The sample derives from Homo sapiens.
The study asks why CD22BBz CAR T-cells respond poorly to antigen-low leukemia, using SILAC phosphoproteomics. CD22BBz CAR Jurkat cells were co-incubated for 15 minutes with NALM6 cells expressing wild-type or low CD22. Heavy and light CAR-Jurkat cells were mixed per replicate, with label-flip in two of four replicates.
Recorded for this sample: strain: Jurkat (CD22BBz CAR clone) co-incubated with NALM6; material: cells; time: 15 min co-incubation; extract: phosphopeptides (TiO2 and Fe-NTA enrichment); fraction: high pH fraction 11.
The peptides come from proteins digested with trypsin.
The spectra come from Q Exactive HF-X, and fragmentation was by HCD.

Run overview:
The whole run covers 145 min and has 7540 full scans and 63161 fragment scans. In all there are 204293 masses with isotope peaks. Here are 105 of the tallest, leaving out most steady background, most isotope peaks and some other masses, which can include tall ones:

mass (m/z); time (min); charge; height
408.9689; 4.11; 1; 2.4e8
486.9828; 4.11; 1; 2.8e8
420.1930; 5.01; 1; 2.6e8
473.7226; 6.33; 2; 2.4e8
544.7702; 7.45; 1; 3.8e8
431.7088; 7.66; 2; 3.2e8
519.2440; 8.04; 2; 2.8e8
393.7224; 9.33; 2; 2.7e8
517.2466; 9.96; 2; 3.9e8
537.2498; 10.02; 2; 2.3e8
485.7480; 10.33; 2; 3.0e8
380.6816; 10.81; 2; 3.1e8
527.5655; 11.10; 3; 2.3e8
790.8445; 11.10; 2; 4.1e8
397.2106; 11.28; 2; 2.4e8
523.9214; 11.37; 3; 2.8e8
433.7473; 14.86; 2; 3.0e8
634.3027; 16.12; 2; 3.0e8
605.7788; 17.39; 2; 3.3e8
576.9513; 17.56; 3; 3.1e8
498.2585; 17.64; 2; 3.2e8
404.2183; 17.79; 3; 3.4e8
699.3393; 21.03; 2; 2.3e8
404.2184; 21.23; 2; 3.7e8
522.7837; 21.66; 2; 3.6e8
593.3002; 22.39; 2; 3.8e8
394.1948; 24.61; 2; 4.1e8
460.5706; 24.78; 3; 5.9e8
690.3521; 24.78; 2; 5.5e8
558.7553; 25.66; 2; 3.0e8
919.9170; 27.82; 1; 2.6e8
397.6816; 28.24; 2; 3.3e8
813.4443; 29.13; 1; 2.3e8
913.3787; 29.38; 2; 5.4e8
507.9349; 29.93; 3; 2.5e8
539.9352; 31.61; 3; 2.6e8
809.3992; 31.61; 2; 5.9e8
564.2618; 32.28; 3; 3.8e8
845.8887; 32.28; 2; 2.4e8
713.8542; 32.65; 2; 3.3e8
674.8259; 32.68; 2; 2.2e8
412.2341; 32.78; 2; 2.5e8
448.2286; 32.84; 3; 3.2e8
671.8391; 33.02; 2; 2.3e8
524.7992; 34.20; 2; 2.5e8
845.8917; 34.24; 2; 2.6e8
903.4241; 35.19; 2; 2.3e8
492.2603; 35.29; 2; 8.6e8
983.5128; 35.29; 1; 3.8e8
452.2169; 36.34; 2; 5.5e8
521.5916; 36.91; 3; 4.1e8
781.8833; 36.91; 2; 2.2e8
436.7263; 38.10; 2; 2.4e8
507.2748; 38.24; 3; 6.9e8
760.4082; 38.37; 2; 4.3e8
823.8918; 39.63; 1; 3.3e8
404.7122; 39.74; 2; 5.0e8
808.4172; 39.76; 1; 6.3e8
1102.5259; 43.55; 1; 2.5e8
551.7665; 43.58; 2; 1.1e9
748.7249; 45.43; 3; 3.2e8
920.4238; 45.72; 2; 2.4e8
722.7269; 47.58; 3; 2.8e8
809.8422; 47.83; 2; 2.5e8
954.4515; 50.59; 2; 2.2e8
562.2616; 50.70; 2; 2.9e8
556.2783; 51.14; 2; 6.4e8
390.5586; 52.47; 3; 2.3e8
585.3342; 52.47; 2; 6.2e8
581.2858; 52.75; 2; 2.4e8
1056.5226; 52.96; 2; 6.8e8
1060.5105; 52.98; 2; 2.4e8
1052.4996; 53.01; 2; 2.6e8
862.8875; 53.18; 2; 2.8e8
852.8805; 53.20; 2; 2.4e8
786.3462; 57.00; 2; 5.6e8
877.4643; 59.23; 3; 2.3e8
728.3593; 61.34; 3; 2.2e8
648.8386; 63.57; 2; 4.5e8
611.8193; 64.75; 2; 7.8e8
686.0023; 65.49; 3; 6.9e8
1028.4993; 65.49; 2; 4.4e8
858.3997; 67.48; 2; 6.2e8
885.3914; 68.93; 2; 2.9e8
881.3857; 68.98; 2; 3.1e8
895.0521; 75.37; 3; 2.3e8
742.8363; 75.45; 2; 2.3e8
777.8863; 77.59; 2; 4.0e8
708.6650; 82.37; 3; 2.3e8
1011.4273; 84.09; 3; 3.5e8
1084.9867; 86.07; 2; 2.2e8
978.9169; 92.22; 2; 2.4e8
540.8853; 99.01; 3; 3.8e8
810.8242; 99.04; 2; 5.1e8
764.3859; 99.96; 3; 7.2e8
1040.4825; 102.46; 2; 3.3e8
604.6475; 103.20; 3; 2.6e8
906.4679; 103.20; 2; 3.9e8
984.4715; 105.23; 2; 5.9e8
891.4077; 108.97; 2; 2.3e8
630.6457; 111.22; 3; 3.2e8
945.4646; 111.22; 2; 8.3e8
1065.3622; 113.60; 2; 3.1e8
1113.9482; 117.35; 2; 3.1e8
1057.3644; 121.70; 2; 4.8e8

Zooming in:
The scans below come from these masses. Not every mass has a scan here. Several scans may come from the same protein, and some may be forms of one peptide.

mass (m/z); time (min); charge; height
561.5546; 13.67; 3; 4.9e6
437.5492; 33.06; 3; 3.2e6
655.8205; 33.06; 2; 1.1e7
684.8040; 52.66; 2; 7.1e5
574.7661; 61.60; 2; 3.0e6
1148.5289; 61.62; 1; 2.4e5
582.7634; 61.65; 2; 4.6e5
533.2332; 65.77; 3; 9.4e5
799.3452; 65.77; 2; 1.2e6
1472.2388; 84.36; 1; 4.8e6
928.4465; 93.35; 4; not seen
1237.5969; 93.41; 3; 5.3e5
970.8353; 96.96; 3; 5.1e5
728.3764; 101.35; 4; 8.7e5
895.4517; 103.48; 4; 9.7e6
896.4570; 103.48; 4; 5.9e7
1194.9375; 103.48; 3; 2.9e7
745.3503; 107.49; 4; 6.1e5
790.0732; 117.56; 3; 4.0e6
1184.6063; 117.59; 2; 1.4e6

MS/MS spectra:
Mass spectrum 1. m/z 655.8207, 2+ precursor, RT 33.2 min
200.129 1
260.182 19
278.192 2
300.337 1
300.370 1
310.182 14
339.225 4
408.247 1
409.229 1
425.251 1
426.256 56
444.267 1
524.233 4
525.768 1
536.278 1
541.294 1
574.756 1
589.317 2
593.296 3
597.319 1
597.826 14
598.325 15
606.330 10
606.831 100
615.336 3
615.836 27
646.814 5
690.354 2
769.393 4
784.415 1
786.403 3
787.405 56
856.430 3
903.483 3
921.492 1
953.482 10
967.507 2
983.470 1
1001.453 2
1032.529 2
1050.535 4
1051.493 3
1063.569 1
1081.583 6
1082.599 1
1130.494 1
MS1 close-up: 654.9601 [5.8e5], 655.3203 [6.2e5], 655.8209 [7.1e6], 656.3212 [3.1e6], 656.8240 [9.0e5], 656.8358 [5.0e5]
Potential peptides:
* R(+6)PPS(ph)PPGPEER(+6) (99%)
From: Capping protein-inhibiting regulator of actin dynamics (CRACD, Q6ZU35)
Ions assigned:
310.182  y2
536.278  y4
593.296  y5
690.354  y6
787.405  y7
574.756  y10 2+
260.182  b2
524.233  b4
1001.453  b9
1130.494  b10
769.393  y7-H2O
856.430  y8-H3PO4
953.482  y9-H3PO4
1050.535  y10-H3PO4
525.768  y10-H3PO4 2+
339.225  b3-H2O
426.256  b4-H3PO4
903.483  b9-H3PO4
1032.529  b10-H3PO4
606.831  p-H3PO4 2+
646.814  p-H2O 2+

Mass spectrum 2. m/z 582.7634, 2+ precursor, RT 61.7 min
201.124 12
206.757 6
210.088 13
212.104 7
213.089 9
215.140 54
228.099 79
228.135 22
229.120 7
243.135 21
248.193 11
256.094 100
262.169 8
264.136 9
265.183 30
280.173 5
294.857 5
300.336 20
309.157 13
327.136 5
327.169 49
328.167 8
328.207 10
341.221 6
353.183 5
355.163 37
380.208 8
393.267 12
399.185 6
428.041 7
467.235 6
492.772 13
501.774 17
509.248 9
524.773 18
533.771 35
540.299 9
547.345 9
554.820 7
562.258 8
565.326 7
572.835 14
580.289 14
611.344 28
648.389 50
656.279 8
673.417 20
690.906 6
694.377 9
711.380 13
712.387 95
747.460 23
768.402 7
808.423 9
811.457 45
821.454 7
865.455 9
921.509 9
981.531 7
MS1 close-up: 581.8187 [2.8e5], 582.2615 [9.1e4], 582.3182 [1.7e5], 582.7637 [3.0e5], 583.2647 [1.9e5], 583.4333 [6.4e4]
Potential peptides:
* GS(ph)EVTAM(ox)LEK(+4) (99%)
From: Tyrosine-protein kinase SYK (SYK, P43405)
Ions assigned:
393.267  y3
540.299  y4
611.344  y5
712.387  y6
811.457  y7
262.169  y2-H2O
547.345  y5-CH4SO
648.389  y6-CH4SO
694.377  y6-H2O
747.460  y7-CH4SO
256.094  b3-H3PO4
355.163  b4-H3PO4
533.771  p-H3PO4 2+

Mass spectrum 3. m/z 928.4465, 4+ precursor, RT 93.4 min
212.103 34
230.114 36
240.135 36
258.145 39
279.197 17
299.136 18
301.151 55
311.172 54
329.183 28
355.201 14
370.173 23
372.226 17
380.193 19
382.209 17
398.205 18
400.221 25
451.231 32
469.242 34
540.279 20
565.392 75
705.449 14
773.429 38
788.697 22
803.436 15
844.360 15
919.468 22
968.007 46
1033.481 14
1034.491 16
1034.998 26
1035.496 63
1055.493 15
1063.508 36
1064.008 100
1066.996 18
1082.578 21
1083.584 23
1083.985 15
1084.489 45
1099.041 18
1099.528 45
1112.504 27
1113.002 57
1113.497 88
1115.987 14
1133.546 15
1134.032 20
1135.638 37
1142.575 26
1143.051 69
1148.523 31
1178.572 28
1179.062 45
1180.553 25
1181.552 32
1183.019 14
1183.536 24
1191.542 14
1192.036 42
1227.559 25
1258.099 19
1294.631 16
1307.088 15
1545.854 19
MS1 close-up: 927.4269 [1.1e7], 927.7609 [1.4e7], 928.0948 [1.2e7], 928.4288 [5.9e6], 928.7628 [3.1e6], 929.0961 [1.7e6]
Potential peptides:
* SS(ph)PAQGNR(+6)QESTVSFNPYEPELAPWAADK(+4)GPQR(+6) (30%)
* S(ph)SPAQGNR(+6)QESTVSFNPYEPELAPWAADK(+4)GPQR(+6) (20%)
* SSPAQGNR(+6)QES(ph)TVSFNPYEPELAPWAADK(+4)GPQR(+6) (5%)
These differ only in where the modification sits.
From: Tyrosine-protein kinase SYK (SYK, P43405), if the peptide is right
Ions assigned, assuming the first:
1135.638  y10
1545.854  y14
773.429  y14 2+
919.468  y16 2+
968.007  y17 2+
1034.491  b19-H3PO4 2+
1034.998  b19-H3PO4 2+ M+1
1035.496  b19-H3PO4 2+ M+2

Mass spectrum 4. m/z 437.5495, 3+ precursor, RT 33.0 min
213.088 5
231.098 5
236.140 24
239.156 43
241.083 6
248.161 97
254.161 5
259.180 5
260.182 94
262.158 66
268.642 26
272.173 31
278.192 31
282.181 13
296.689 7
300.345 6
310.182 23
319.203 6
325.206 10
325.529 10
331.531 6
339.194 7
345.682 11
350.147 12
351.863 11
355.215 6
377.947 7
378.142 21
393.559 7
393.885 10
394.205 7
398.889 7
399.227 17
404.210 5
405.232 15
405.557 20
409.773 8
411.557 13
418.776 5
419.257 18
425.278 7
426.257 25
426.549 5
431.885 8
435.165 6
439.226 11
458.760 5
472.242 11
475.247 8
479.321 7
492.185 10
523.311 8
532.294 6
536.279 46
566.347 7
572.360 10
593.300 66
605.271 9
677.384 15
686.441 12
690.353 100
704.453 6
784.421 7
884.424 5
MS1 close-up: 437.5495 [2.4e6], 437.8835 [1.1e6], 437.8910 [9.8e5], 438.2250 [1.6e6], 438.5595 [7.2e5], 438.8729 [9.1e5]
The same neutral mass as scan 1, at another charge and at about the same time. The peaks in common include that scan's b2, y2, y4, y5 and y6.
Potential peptides:
* R(+6)PPS(ph)PPGPEER(+6) (99%)
From: Capping protein-inhibiting regulator of actin dynamics (CRACD, Q6ZU35)
Ions assigned:
310.182  y2
439.226  y3
536.279  y4
268.642  y4 2+
593.300  y5
690.353  y6
345.682  y6 2+
394.205  y7 2+
260.182  b2
426.257  b4-H3PO4
523.311  b5-H3PO4
262.158  b5-H3PO4 2+
677.384  b7-H3PO4
339.194  b7-H3PO4 2+

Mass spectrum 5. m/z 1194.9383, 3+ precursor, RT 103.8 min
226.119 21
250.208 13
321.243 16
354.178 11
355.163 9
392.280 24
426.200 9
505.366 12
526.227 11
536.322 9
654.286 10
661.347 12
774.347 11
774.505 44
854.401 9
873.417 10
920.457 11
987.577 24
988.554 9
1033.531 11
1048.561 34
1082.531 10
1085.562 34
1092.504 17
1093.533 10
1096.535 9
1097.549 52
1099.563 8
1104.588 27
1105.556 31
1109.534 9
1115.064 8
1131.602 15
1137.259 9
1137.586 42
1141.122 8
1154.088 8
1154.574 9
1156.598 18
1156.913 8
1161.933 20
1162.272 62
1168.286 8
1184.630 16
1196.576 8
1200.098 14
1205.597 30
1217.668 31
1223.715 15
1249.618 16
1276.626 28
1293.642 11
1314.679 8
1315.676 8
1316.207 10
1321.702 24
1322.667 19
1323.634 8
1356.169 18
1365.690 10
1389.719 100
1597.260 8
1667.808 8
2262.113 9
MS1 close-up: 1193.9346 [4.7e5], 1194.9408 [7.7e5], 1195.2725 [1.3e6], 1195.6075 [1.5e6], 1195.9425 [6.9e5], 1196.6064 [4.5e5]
Potential peptides:
* GDPQQQSITHIAIPQEAYNAVHVSGS(ph)PTALAAVK(+4) (90%)
* GDPQQQSITHIAIPQEAYNAVHVS(ph)GSPTALAAVK(+4) (5%)
These differ only in where the modification sits.
From: Transcriptional regulator QRICH1 (QRICH1, Q2TAL8)
Ions assigned, assuming the first:
250.208  y2
321.243  y3
392.280  y4
505.366  y5
774.505  y8
1085.562  y11
1184.630  y12
1321.702  y13
661.347  y13 2+
920.457  y18 2+
1097.549  y21 2+
1154.088  y22 2+
1314.679  y25 2+
1137.586  y32 3+
526.227  b5
654.286  b6
854.401  b8
1092.504  b10
1205.597  b11
1276.626  b12
1389.719  b13
2262.113  b21
1200.098  b22 2+
1249.618  b23 2+
987.577  y11-H3PO4
1223.715  y13-H3PO4
1048.561  y21-H3PO4 2+
1316.207  y26-H3PO4 2+
1356.169  b26-H3PO4 2+
1162.272  p-H3PO4 3+
226.119  internal-PQ
354.178  internal-PQQ
355.163  internal-PQE
426.200  internal-PQEA

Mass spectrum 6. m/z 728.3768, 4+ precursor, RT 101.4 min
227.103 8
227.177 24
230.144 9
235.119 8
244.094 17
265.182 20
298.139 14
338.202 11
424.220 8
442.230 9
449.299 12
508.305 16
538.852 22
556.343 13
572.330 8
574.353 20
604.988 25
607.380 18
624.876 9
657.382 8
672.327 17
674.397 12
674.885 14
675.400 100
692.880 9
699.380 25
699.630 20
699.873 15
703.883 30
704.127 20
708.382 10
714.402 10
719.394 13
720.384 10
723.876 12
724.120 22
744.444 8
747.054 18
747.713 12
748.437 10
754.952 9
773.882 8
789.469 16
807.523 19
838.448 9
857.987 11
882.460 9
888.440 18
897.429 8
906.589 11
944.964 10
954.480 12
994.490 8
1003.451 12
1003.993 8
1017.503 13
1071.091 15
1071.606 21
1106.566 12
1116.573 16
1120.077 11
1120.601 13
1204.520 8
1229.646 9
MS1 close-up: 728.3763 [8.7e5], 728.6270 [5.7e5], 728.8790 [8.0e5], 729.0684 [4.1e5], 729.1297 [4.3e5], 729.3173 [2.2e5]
Potential peptides:
* K(+4)T(ph)GTTVPESIHS(ph)FIGDGLVK(+4)PEALNK(+4) (35%)
* K(+4)TGT(ph)TVPESIHS(ph)FIGDGLVK(+4)PEALNK(+4) (30%)
* K(+4)TGTT(ph)VPESIHS(ph)FIGDGLVK(+4)PEALNK(+4) (20%)
These differ only in where the modification sits.
From: Serine/threonine-protein kinase mTOR (MTOR, P42345)
Ions assigned, assuming the first:
265.182  y2
449.299  y4
675.400  y6
338.202  y6 2+
807.523  y7
906.589  y8
538.852  y10 2+
624.876  y12 2+
754.952  y14 2+
838.448  y15 2+
604.988  y16 3+
1120.077  y20 2+
747.054  y20 3+
672.327  b6
657.382  y6-H2O
789.469  y15-H3PO4 2+
857.987  y16-H3PO4 2+
1071.091  y20-H3PO4 2+
574.353  b6-H3PO4
897.429  b17-H3PO4 2+
703.883  p-H3PO4 4+
723.876  p-H2O 4+
724.120  p-NH3 4+
227.103  internal-PE
298.139  internal-PEA
704.127  p-H3PO4 4+ M+1

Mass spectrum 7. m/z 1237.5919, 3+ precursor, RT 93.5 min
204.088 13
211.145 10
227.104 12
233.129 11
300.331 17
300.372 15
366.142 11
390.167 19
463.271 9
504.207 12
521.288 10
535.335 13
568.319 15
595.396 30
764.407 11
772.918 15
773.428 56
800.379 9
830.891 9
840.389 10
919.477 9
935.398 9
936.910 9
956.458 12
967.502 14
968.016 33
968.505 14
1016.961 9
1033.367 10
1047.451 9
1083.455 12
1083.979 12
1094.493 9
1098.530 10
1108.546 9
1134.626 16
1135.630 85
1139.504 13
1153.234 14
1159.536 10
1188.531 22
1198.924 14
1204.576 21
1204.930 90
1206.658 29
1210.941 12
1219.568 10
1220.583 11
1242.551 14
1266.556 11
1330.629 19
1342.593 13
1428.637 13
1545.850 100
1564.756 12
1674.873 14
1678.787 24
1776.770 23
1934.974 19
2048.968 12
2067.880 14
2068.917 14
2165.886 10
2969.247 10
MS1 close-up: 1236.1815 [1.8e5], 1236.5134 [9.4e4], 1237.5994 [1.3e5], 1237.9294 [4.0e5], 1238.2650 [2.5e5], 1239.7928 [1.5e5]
Potential peptides:
* SS(ph)PAQGNR(+6)QESTVSFNPYEPELAPWAADK(+4)GPQR(+6) (50%)
* S(ph)SPAQGNR(+6)QESTVSFNPYEPELAPWAADK(+4)GPQR(+6) (35%)
These differ only in where the modification sits.
From: Tyrosine-protein kinase SYK (SYK, P43405)
Ions assigned, assuming the first:
463.271  y4
595.396  y5
1135.630  y10
568.319  y10 2+
1206.658  y11
1545.850  y14
773.428  y14 2+
1674.873  y15
919.477  y16 2+
1934.974  y17
968.016  y17 2+
1428.637  b13
1776.770  b16
2165.886  b19
1083.455  b19 2+
764.407  y14-H2O 2+
1330.629  b13-H3PO4
1564.756  b15-H3PO4
1678.787  b16-H3PO4
1204.930  p-H3PO4 3+
227.104  internal-EP
390.167  internal-PYE
504.207  internal-NPYE

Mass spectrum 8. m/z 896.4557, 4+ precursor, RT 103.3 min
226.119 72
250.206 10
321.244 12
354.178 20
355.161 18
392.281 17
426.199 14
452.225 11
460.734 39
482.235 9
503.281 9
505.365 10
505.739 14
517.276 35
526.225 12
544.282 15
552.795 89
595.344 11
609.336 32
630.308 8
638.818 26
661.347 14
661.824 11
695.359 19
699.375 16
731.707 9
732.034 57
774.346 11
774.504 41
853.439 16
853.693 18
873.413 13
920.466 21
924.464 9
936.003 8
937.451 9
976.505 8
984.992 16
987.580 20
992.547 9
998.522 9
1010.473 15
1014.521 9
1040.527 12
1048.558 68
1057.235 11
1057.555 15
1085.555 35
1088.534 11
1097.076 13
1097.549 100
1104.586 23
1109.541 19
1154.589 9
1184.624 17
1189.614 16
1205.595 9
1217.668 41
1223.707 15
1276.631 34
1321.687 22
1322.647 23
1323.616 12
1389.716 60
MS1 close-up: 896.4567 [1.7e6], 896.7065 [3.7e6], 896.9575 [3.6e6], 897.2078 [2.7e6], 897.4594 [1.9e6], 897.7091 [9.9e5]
The same neutral mass as scan 5, in a different charge state and at about the same time. Recurring here: scan 5's y5, y8, y11, y12, y13, y13 2+, y18 2+ and y21 2+.
Potential peptides:
* GDPQQQSITHIAIPQEAYNAVHVSGS(ph)PTALAAVK(+4) (85%)
From: Transcriptional regulator QRICH1 (QRICH1, Q2TAL8)
Ions assigned:
250.206  y2
321.244  y3
392.281  y4
505.365  y5
774.504  y8
998.522  y10
1085.555  y11
1184.624  y12
1321.687  y13
661.347  y13 2+
920.466  y18 2+
984.992  y19 2+
1097.549  y21 2+
732.034  y21 3+
1189.614  y23 2+
853.439  y32 4+
526.225  b5
1205.595  b11
1276.631  b12
638.818  b12 2+
1389.716  b13
695.359  b13 2+
987.580  y11-H3PO4
1223.707  y13-H3PO4
936.003  y19-H3PO4 2+
1048.558  y21-H3PO4 2+
1088.534  y21-H2O 2+
630.308  b12-NH3 2+
226.119  internal-PQ
354.178  internal-PQQ
355.161  internal-PQE
426.199  internal-PQEA
482.235  internal-PQQQ
853.693  y32 4+ M+1

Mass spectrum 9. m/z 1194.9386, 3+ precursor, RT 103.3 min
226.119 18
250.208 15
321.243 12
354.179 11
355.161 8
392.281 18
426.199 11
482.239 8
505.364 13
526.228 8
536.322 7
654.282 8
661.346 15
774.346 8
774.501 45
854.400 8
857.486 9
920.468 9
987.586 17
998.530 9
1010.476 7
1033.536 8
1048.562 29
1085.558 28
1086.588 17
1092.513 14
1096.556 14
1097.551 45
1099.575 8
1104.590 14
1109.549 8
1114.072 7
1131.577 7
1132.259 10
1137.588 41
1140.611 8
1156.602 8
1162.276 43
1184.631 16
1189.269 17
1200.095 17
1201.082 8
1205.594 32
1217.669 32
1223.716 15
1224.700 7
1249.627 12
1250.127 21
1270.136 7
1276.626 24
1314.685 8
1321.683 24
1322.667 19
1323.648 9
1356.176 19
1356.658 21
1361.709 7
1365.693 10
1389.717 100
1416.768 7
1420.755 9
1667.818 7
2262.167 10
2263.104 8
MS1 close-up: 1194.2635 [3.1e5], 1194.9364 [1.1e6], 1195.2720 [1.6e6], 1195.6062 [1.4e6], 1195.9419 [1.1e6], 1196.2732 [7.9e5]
The same neutral mass as scan 8, in a different charge state and at about the same time. Recurring here: that scan's y8, y10, y11, y12, y13, y13 2+, y18 2+ and y21 2+.
Potential peptides:
* GDPQQQSITHIAIPQEAYNAVHVSGS(ph)PTALAAVK(+4) (98%)
From: Transcriptional regulator QRICH1 (QRICH1, Q2TAL8)
Ions assigned:
250.208  y2
321.243  y3
392.281  y4
505.364  y5
774.501  y8
998.530  y10
1085.558  y11
1184.631  y12
1321.683  y13
661.346  y13 2+
1420.755  y14
920.468  y18 2+
1097.551  y21 2+
1314.685  y25 2+
1137.588  y32 3+
526.228  b5
654.282  b6
854.400  b8
1092.513  b10
1205.594  b11
1276.626  b12
1389.717  b13
1131.577  b21 2+
1200.095  b22 2+
1249.627  b23 2+
987.586  y11-H3PO4
1223.716  y13-H3PO4
1048.562  y21-H3PO4 2+
1140.611  y23-H3PO4 2+
1356.176  b26-H3PO4 2+
1162.276  p-H3PO4 3+
1189.269  p-NH3 3+
226.119  internal-PQ
354.179  internal-PQQ
355.161  internal-PQE
426.199  internal-PQEA
482.239  internal-PQQQ
1250.127  b23 2+ M+1

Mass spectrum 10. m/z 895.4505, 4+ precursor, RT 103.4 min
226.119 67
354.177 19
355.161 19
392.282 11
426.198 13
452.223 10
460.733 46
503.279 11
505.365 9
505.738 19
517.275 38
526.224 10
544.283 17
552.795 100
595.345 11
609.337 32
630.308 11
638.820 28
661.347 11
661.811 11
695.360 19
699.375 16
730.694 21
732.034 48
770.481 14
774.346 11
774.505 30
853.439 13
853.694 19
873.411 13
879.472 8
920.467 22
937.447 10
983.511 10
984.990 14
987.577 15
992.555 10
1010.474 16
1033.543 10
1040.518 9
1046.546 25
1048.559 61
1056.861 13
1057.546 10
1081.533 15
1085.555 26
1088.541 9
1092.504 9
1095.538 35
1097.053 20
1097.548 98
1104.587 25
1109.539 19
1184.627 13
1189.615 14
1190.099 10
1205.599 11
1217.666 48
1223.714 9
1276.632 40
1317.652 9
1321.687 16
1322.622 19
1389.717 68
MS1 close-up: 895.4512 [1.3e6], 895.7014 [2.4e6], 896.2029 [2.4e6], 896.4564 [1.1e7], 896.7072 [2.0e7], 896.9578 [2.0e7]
Potential peptides:
* GDPQQQSITHIAIPQEAYNAVHVSGS(ph)PTALAAVK (40%)
* GDPQQQSITHIAIPQEAYNAVHVS(ph)GSPTALAAVK (20%)
These differ only in where the modification sits.
From: Transcriptional regulator QRICH1 (QRICH1, Q2TAL8), if the peptide is right
Ions assigned, assuming the first:
770.481  y8
1081.533  y11
1317.652  y13
1095.538  y21 2+
730.694  y21 3+
526.224  b5
1092.504  b10
1205.599  b11
1276.632  b12
638.820  b12 2+
1389.717  b13
695.360  b13 2+
460.733  y9-NH3 2+
1046.546  y21-H3PO4 2+
937.447  b9-H2O
630.308  b12-NH3 2+
354.177  internal-PQQ
355.161  internal-PQE
426.198  internal-PQEA

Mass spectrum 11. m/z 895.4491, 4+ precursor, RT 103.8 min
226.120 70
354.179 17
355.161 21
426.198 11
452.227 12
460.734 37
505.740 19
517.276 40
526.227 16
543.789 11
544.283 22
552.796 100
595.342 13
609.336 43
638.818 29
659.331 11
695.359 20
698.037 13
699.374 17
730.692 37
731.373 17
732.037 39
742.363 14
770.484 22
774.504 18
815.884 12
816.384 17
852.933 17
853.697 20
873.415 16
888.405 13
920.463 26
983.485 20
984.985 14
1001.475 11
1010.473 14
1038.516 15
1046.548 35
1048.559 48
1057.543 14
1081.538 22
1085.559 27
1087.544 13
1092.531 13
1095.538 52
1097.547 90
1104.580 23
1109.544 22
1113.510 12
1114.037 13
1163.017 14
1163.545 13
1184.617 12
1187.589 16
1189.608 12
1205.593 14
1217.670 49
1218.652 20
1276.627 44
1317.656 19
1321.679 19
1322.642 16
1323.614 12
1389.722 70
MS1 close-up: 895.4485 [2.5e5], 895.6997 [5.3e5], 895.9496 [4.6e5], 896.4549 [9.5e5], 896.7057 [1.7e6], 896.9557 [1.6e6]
Potential peptides:
* GDPQQQSITHIAIPQEAYNAVHVSGS(ph)PTALAAVK (40%)
* GDPQQQSITHIAIPQEAYNAVHVS(ph)GSPTALAAVK (20%)
These differ only in where the modification sits.
From: Transcriptional regulator QRICH1 (QRICH1, Q2TAL8), if the peptide is right
Ions assigned, assuming the first:
770.484  y8
1081.538  y11
1317.656  y13
659.331  y13 2+
1095.538  y21 2+
730.692  y21 3+
1187.589  y23 2+
526.227  b5
1205.593  b11
1276.627  b12
638.818  b12 2+
1389.722  b13
695.359  b13 2+
920.463  y9-NH3
460.734  y9-NH3 2+
1046.548  y21-H3PO4 2+
354.179  internal-PQQ
355.161  internal-PQE
426.198  internal-PQEA

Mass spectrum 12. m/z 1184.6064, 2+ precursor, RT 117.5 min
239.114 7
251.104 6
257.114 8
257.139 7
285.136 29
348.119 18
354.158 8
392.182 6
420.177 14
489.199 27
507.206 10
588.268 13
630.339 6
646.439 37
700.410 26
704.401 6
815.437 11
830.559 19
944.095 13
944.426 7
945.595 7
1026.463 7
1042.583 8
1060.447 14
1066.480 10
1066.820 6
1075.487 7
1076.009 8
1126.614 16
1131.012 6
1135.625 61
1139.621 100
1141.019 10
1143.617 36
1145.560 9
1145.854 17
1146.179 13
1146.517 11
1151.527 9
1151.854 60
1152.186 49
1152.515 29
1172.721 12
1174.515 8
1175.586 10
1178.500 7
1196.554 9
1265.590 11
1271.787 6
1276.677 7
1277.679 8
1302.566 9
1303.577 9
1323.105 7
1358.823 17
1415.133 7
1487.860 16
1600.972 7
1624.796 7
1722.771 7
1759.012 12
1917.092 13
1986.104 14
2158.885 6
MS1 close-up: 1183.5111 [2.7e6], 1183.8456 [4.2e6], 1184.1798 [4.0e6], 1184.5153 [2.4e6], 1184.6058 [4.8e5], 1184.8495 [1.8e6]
Potential peptides:
* HFS(ph)SAGTIESVNLDAIPLAIAR(+6) (80%)
* HFSS(ph)AGTIESVNLDAIPLAIAR(+6) (10%)
These differ only in where the modification sits.
From: Capping protein-inhibiting regulator of actin dynamics (CRACD, Q6ZU35)
Ions assigned, assuming the first:
646.439  y6
830.559  y8
945.595  y9
1172.721  y11
1271.787  y12
1358.823  y13
1487.860  y14
1600.972  y15
1759.012  y17
1917.092  y19
285.136  b2
1722.771  b16
1986.104  y20-H3PO4
354.158  b3-H3PO4
1178.500  b11-H2O
1624.796  b16-H3PO4
257.139  a2
1135.625  p-H3PO4 2+
1175.586  p-H2O 2+

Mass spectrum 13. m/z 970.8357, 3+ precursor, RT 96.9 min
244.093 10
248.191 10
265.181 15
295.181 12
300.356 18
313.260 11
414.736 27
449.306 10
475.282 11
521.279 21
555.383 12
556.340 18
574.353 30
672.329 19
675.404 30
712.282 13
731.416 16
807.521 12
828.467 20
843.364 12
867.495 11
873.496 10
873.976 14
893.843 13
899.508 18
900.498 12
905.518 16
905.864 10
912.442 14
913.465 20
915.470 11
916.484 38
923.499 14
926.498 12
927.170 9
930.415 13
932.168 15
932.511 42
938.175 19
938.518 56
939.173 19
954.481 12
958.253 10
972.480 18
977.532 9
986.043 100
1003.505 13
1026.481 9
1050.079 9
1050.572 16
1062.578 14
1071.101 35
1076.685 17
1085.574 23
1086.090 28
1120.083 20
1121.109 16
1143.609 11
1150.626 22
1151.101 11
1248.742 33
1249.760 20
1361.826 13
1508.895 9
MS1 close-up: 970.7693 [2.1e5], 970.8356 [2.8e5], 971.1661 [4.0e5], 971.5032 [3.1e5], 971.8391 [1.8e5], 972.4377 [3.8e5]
Potential peptides:
* K(+4)T(ph)GTTVPES(ph)IHSFIGDGLVK(+4)PEALNK(+4) (20%)
* K(+4)T(ph)GTTVPESIHS(ph)FIGDGLVK(+4)PEALNK(+4) (15%)
* K(+4)TGT(ph)TVPES(ph)IHSFIGDGLVK(+4)PEALNK(+4) (15%)
* K(+4)TGT(ph)TVPESIHS(ph)FIGDGLVK(+4)PEALNK(+4) (15%)
These differ only in where the modification sits.
From: Serine/threonine-protein kinase mTOR (MTOR, P42345), if the peptide is right
Ions assigned, assuming the first:
265.181  y2
449.306  y4
675.404  y6
807.521  y7
1076.685  y10
1248.742  y12
1361.826  y13
1508.895  y14
1120.083  y20 2+
672.329  b6
1071.101  y20-H3PO4 2+
475.282  b5-H3PO4
574.353  b6-H3PO4
1003.505  b19-H3PO4 2+
938.175  p-H3PO4 3+

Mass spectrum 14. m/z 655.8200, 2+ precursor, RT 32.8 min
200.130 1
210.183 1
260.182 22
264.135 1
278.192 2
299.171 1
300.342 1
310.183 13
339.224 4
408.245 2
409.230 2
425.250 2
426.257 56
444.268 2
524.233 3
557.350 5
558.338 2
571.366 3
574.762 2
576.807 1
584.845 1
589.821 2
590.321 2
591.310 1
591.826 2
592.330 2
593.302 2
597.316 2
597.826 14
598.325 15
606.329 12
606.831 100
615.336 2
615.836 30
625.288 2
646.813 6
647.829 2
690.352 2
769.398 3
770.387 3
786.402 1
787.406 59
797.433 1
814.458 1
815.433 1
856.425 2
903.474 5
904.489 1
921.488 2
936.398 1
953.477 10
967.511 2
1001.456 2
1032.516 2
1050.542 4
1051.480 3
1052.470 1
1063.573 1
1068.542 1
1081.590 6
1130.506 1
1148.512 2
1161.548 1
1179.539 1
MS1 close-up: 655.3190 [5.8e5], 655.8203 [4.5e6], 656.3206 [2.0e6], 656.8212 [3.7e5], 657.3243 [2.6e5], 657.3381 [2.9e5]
The same neutral mass as scan 4, in a different charge state and at about the same time. The peaks in common include that scan's b2, y2, y5 and y6.
Potential peptides:
* R(+6)PPS(ph)PPGPEER(+6) (99%)
From: Capping protein-inhibiting regulator of actin dynamics (CRACD, Q6ZU35)
Ions assigned:
310.183  y2
593.302  y5
690.352  y6
787.406  y7
1148.512  y10
574.762  y10 2+
260.182  b2
524.233  b4
1001.456  b9
1130.506  b10
769.398  y7-H2O
770.387  y7-NH3
856.425  y8-H3PO4
936.398  y8-H2O
953.477  y9-H3PO4
1050.542  y10-H3PO4
339.224  b3-H2O
426.257  b4-H3PO4
903.474  b9-H3PO4
1032.516  b10-H3PO4
606.831  p-H3PO4 2+
646.813  p-H2O 2+

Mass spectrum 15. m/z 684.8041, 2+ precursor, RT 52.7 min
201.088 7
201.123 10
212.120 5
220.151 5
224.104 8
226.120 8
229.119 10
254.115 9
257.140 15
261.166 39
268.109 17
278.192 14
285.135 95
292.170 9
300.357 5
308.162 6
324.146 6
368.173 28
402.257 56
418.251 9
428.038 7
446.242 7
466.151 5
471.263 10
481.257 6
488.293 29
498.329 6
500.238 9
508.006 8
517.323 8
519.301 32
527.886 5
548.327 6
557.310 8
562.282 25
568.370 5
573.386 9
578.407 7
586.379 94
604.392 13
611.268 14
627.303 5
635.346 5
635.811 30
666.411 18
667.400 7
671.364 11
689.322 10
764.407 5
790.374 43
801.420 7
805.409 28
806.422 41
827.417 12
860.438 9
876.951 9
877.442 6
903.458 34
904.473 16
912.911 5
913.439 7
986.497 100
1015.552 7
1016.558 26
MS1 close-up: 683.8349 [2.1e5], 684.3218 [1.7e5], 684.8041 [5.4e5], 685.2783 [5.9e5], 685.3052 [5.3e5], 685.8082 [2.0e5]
Potential peptides:
* FHT(ph)ITTSYYR (99%)
From: Ras-related protein Rab-10 (RAB10, P61026)
Ions assigned:
689.322  y5
790.374  y6
903.458  y7
611.268  y9 2+
285.135  b2
466.151  b3
986.497  y8-H3PO4
562.282  y9-H3PO4 2+
368.173  b3-H3PO4
481.257  b4-H3PO4
257.140  a2
635.811  p-H3PO4 2+

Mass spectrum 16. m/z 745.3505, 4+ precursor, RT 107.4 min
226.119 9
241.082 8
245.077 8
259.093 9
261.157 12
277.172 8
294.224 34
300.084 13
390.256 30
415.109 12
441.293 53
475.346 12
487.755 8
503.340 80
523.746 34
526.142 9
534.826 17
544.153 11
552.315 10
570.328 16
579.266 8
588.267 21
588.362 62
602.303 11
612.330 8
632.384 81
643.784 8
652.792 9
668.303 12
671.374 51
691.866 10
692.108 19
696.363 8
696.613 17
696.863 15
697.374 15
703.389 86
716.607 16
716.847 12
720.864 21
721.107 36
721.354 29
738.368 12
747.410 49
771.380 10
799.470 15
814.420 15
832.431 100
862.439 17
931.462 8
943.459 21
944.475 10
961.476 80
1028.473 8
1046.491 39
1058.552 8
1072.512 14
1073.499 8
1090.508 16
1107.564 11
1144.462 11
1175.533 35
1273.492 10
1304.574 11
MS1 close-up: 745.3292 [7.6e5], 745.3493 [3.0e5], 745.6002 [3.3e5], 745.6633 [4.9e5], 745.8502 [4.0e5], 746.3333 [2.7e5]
Potential peptides:
* KTGTT(ph)VPES(ph)IHS(ph)FIGDGLVKPEALNK (20%)
* KTGT(ph)TVPES(ph)IHS(ph)FIGDGLVKPEALNK (20%)
* KT(ph)GTTVPES(ph)IHS(ph)FIGDGLVKPEALNK (15%)
These differ only in where the modification sits.
From: Serine/threonine-protein kinase mTOR (MTOR, P42345), if the peptide is right
Ions assigned, assuming the first:
261.157  y2
671.374  y6
799.470  y7
534.826  y10 2+
602.303  y16 3+
668.303  b6
612.330  y12-NH3 2+
570.328  b6-H3PO4

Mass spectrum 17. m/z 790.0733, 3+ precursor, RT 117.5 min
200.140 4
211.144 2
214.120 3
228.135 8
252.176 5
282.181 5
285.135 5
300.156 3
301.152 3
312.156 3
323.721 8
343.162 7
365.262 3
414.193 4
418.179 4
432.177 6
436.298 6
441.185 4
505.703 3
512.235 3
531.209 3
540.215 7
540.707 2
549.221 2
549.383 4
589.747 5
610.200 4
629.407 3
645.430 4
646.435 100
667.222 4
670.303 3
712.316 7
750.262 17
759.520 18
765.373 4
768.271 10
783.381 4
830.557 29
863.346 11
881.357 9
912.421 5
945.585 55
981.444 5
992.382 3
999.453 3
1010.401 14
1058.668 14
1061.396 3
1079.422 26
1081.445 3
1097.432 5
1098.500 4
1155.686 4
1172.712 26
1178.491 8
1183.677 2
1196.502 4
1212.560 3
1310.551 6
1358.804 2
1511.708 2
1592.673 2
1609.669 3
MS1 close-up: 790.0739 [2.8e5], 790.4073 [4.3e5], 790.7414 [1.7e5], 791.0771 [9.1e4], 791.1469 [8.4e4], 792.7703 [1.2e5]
Potential peptides:
* HFS(ph)SAGTIESVNLDAIPLAIAR(+6) (60%)
* HFSS(ph)AGTIESVNLDAIPLAIAR(+6) (40%)
These differ only in where the modification sits.
From: Capping protein-inhibiting regulator of actin dynamics (CRACD, Q6ZU35)
Ions assigned, assuming the first:
252.176  y2
365.262  y3
436.298  y4
549.383  y5
646.435  y6
323.721  y6 2+
759.520  y7
830.557  y8
945.585  y9
1058.668  y10
1172.712  y11
1358.804  y13
285.135  b2
610.200  b5
667.222  b6
768.271  b7
881.357  b8
441.185  b8 2+
1010.401  b9
505.703  b9 2+
1097.432  b10
549.221  b10 2+
1196.502  b11
1310.551  b12
712.316  b13 2+
629.407  y6-NH3
1155.686  y11-NH3
670.303  b7-H3PO4
750.262  b7-H2O
783.381  b8-H3PO4
863.346  b8-H2O
432.177  b8-H2O 2+
912.421  b9-H3PO4
992.382  b9-H2O
999.453  b10-H3PO4
1079.422  b10-H2O
540.215  b10-H2O 2+
1178.491  b11-H2O
589.747  b11-H2O 2+
1212.560  b12-H3PO4
1511.708  b15-H3PO4
1592.673  b15-NH3
200.140  internal-NL-CO
211.144  internal-IP
214.120  internal-VN
228.135  internal-NL
282.181  internal-AIP
300.156  internal-LDA
301.152  internal-SVN
343.162  internal-NLD

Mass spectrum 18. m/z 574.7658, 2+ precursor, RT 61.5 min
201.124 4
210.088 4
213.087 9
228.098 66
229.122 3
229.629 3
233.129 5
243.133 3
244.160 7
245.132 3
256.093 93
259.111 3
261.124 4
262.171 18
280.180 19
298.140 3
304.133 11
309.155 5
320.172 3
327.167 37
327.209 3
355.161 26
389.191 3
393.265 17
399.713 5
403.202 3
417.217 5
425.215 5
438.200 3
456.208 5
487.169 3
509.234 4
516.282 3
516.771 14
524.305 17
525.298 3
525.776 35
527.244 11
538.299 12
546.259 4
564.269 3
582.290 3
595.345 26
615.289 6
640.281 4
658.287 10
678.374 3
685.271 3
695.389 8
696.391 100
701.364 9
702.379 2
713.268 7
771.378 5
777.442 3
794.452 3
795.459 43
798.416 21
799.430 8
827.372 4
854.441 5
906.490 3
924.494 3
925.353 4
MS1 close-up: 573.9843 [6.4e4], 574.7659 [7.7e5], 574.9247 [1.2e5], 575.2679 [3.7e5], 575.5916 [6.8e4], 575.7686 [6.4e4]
Relative to scan 2, this peptide measures about 16.00 Da lighter. The peaks in common include scan 2's y3. Shifted by that mass: that scan's y4 to 524.305, y5 to 595.345, y6 to 696.391, y7 to 795.459.
Potential peptides:
* GS(ph)EVTAMLEK(+4) (99%)
From: Tyrosine-protein kinase SYK (SYK, P43405)
Ions assigned:
280.180  y2
393.265  y3
524.305  y4
595.345  y5
696.391  y6
795.459  y7
924.494  y8
546.259  y9 2+
262.171  y2-H2O
678.374  y6-H2O
777.442  y7-H2O
906.490  y8-H2O
256.093  b3-H3PO4
355.161  b4-H3PO4
456.208  b5-H3PO4
527.244  b6-H3PO4
658.287  b7-H3PO4
771.378  b8-H3PO4
525.776  p-H3PO4 2+
201.124  internal-VT
243.133  internal-LE
245.132  internal-ML
304.133  internal-TAM
403.202  internal-VTAM
417.217  internal-TAML

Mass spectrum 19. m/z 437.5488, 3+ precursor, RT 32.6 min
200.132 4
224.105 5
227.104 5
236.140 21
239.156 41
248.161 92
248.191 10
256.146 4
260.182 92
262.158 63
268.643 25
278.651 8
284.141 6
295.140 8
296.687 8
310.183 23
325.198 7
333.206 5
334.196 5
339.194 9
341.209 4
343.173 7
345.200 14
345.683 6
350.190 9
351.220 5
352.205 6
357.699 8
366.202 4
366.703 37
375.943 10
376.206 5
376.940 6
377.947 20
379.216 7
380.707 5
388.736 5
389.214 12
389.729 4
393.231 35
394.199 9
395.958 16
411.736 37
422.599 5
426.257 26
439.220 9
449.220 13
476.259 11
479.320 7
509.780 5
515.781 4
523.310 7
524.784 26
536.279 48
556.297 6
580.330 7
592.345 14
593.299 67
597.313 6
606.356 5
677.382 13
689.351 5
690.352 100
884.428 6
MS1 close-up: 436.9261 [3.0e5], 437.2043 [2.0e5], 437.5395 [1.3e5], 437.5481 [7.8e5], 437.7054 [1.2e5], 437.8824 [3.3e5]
The same neutral mass as scan 14, at another charge and at about the same time. Shared peaks include scan 14's b2, y2, y5 and y6.
Potential peptides:
* R(+6)PPS(ph)PPGPEER(+6) (99%)
From: Capping protein-inhibiting regulator of actin dynamics (CRACD, Q6ZU35)
Ions assigned:
310.183  y2
536.279  y4
268.643  y4 2+
593.299  y5
690.352  y6
345.683  y6 2+
260.182  b2
426.257  b4-H3PO4
523.310  b5-H3PO4
262.158  b5-H3PO4 2+
677.382  b7-H3PO4
339.194  b7-H3PO4 2+
227.104  internal-PE

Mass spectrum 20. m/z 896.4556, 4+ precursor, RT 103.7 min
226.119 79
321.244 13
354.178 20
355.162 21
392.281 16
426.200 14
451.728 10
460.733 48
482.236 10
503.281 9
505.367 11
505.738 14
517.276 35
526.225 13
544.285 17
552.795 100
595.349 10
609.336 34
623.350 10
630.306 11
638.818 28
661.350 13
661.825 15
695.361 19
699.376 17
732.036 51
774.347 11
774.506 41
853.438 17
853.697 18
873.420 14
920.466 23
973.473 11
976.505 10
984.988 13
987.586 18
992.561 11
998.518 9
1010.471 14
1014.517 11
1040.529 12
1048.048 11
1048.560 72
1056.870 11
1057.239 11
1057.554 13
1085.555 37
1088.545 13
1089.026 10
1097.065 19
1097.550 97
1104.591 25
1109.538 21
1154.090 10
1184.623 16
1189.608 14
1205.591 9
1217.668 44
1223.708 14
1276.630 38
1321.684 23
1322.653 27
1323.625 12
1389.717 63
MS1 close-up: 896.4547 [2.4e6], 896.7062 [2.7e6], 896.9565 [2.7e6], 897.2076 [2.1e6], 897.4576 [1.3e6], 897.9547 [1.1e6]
The same neutral mass as scan 5, in a different charge state and at about the same time. Shared peaks include that scan's y8, y11, y12, y13, y13 2+, y18 2+, y21 2+ and y22 2+.
Potential peptides:
* GDPQQQSITHIAIPQEAYNAVHVSGS(ph)PTALAAVK(+4) (85%)
From: Transcriptional regulator QRICH1 (QRICH1, Q2TAL8)
Ions assigned:
321.244  y3
392.281  y4
505.367  y5
774.506  y8
998.518  y10
1085.555  y11
1184.623  y12
1321.684  y13
661.350  y13 2+
920.466  y18 2+
984.988  y19 2+
1097.550  y21 2+
732.036  y21 3+
1154.090  y22 2+
1189.608  y23 2+
853.438  y32 4+
526.225  b5
1205.591  b11
1276.630  b12
638.818  b12 2+
1389.717  b13
695.361  b13 2+
987.586  y11-H3PO4
1223.708  y13-H3PO4
1048.560  y21-H3PO4 2+
1088.545  y21-H2O 2+
1089.026  y21-NH3 2+
630.306  b12-NH3 2+
226.119  internal-PQ
354.178  internal-PQQ
355.162  internal-PQE
426.200  internal-PQEA
482.236  internal-PQQQ

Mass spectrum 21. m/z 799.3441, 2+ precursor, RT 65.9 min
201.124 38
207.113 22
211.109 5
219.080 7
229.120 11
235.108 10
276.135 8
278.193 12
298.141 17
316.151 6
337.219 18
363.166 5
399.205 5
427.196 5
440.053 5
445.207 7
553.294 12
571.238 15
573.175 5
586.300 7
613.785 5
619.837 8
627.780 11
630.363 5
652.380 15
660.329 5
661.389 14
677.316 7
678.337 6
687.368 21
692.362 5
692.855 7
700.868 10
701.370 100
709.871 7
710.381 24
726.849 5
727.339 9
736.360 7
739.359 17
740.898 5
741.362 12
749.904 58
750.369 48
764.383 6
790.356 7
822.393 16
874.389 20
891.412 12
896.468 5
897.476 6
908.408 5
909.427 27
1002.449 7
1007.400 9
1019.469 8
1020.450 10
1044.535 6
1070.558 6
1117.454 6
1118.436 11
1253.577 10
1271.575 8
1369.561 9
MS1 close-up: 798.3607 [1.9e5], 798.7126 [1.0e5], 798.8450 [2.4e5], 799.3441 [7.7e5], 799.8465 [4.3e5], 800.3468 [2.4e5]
Potential peptides:
* EVSFQST(ph)GESEWK(+4) (85%)
* EVSFQS(ph)TGESEWK(+4) (15%)
These differ only in where the modification sits.
From: Complement component 1 Q subcomponent-binding protein, mitochondrial (C1QBP, Q07021)
Ions assigned, assuming the first:
337.219  y2
553.294  y4
739.359  y6
1007.400  y8
1369.561  y11
229.120  b2
316.151  b3
822.393  y7-H3PO4
909.427  y8-H3PO4
1117.454  y9-H2O
1118.436  y9-NH3
211.109  b2-H2O
298.141  b3-H2O
445.207  b4-H2O
201.124  a2
363.166  internal-SFQ

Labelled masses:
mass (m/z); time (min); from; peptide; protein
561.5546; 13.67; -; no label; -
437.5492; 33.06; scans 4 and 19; R(+6)PPS(ph)PPGPEER(+6); CRACD
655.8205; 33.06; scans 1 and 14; R(+6)PPS(ph)PPGPEER(+6); CRACD
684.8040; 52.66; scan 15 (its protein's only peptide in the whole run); FHT(ph)ITTSYYR; RAB10 (rests on one peptide)
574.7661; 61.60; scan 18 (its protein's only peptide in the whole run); GS(ph)EVTAMLEK(+4); SYK (rests on one peptide)
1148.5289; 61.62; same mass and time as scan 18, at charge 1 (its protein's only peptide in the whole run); GS(ph)EVTAMLEK(+4); SYK (rests on one peptide)
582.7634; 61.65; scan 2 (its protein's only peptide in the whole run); GS(ph)EVTAM(ox)LEK(+4); SYK (rests on one peptide)
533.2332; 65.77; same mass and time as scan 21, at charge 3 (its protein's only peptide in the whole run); EVSFQST(ph)GESEWK(+4) (site uncertain); C1QBP (rests on one peptide)
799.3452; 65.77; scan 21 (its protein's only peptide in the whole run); EVSFQST(ph)GESEWK(+4) (site uncertain); C1QBP (rests on one peptide)
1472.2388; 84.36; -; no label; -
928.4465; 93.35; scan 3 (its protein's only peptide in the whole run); SS(ph)PAQGNR(+6)QESTVSFNPYEPELAPWAADK(+4)GPQR(+6) (only a guess); SYK, if the peptide is right (rests on one peptide)
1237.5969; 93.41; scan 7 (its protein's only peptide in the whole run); SS(ph)PAQGNR(+6)QESTVSFNPYEPELAPWAADK(+4)GPQR(+6) (site uncertain); SYK (rests on one peptide)
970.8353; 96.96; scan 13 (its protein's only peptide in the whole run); K(+4)T(ph)GTTVPES(ph)IHSFIGDGLVK(+4)PEALNK(+4) (only a guess); MTOR, if the peptide is right (rests on one peptide)
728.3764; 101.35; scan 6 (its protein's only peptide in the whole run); K(+4)T(ph)GTTVPESIHS(ph)FIGDGLVK(+4)PEALNK(+4) (site uncertain); MTOR (rests on one peptide)
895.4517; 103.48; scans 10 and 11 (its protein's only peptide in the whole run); GDPQQQSITHIAIPQEAYNAVHVSGS(ph)PTALAAVK (only a guess); QRICH1, if the peptide is right (rests on one peptide)
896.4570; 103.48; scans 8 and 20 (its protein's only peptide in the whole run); GDPQQQSITHIAIPQEAYNAVHVSGS(ph)PTALAAVK(+4); QRICH1 (rests on one peptide)
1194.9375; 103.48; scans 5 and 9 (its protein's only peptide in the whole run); GDPQQQSITHIAIPQEAYNAVHVSGS(ph)PTALAAVK(+4); QRICH1 (rests on one peptide)
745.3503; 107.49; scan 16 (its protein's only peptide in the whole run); KTGTT(ph)VPES(ph)IHS(ph)FIGDGLVKPEALNK (only a guess); MTOR, if the peptide is right (rests on one peptide)
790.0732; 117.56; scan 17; HFS(ph)SAGTIESVNLDAIPLAIAR(+6) (site uncertain); CRACD
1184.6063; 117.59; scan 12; HFS(ph)SAGTIESVNLDAIPLAIAR(+6) (site uncertain); CRACD

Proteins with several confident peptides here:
- Scans 1, 4, 12, 14, 17 and 19: 2 peptides of Capping protein-inhibiting regulator of actin dynamics (CRACD, Q6ZU35). These scans cover residues 130-151 and 1014-1024 of its 1233 residues.
- Scans 2, 7 and 18: 2 peptides of Tyrosine-protein kinase SYK (SYK, P43405). These scans cover residues 306-338 and 578-587 of its 635 residues. Scan 3 may belong here too.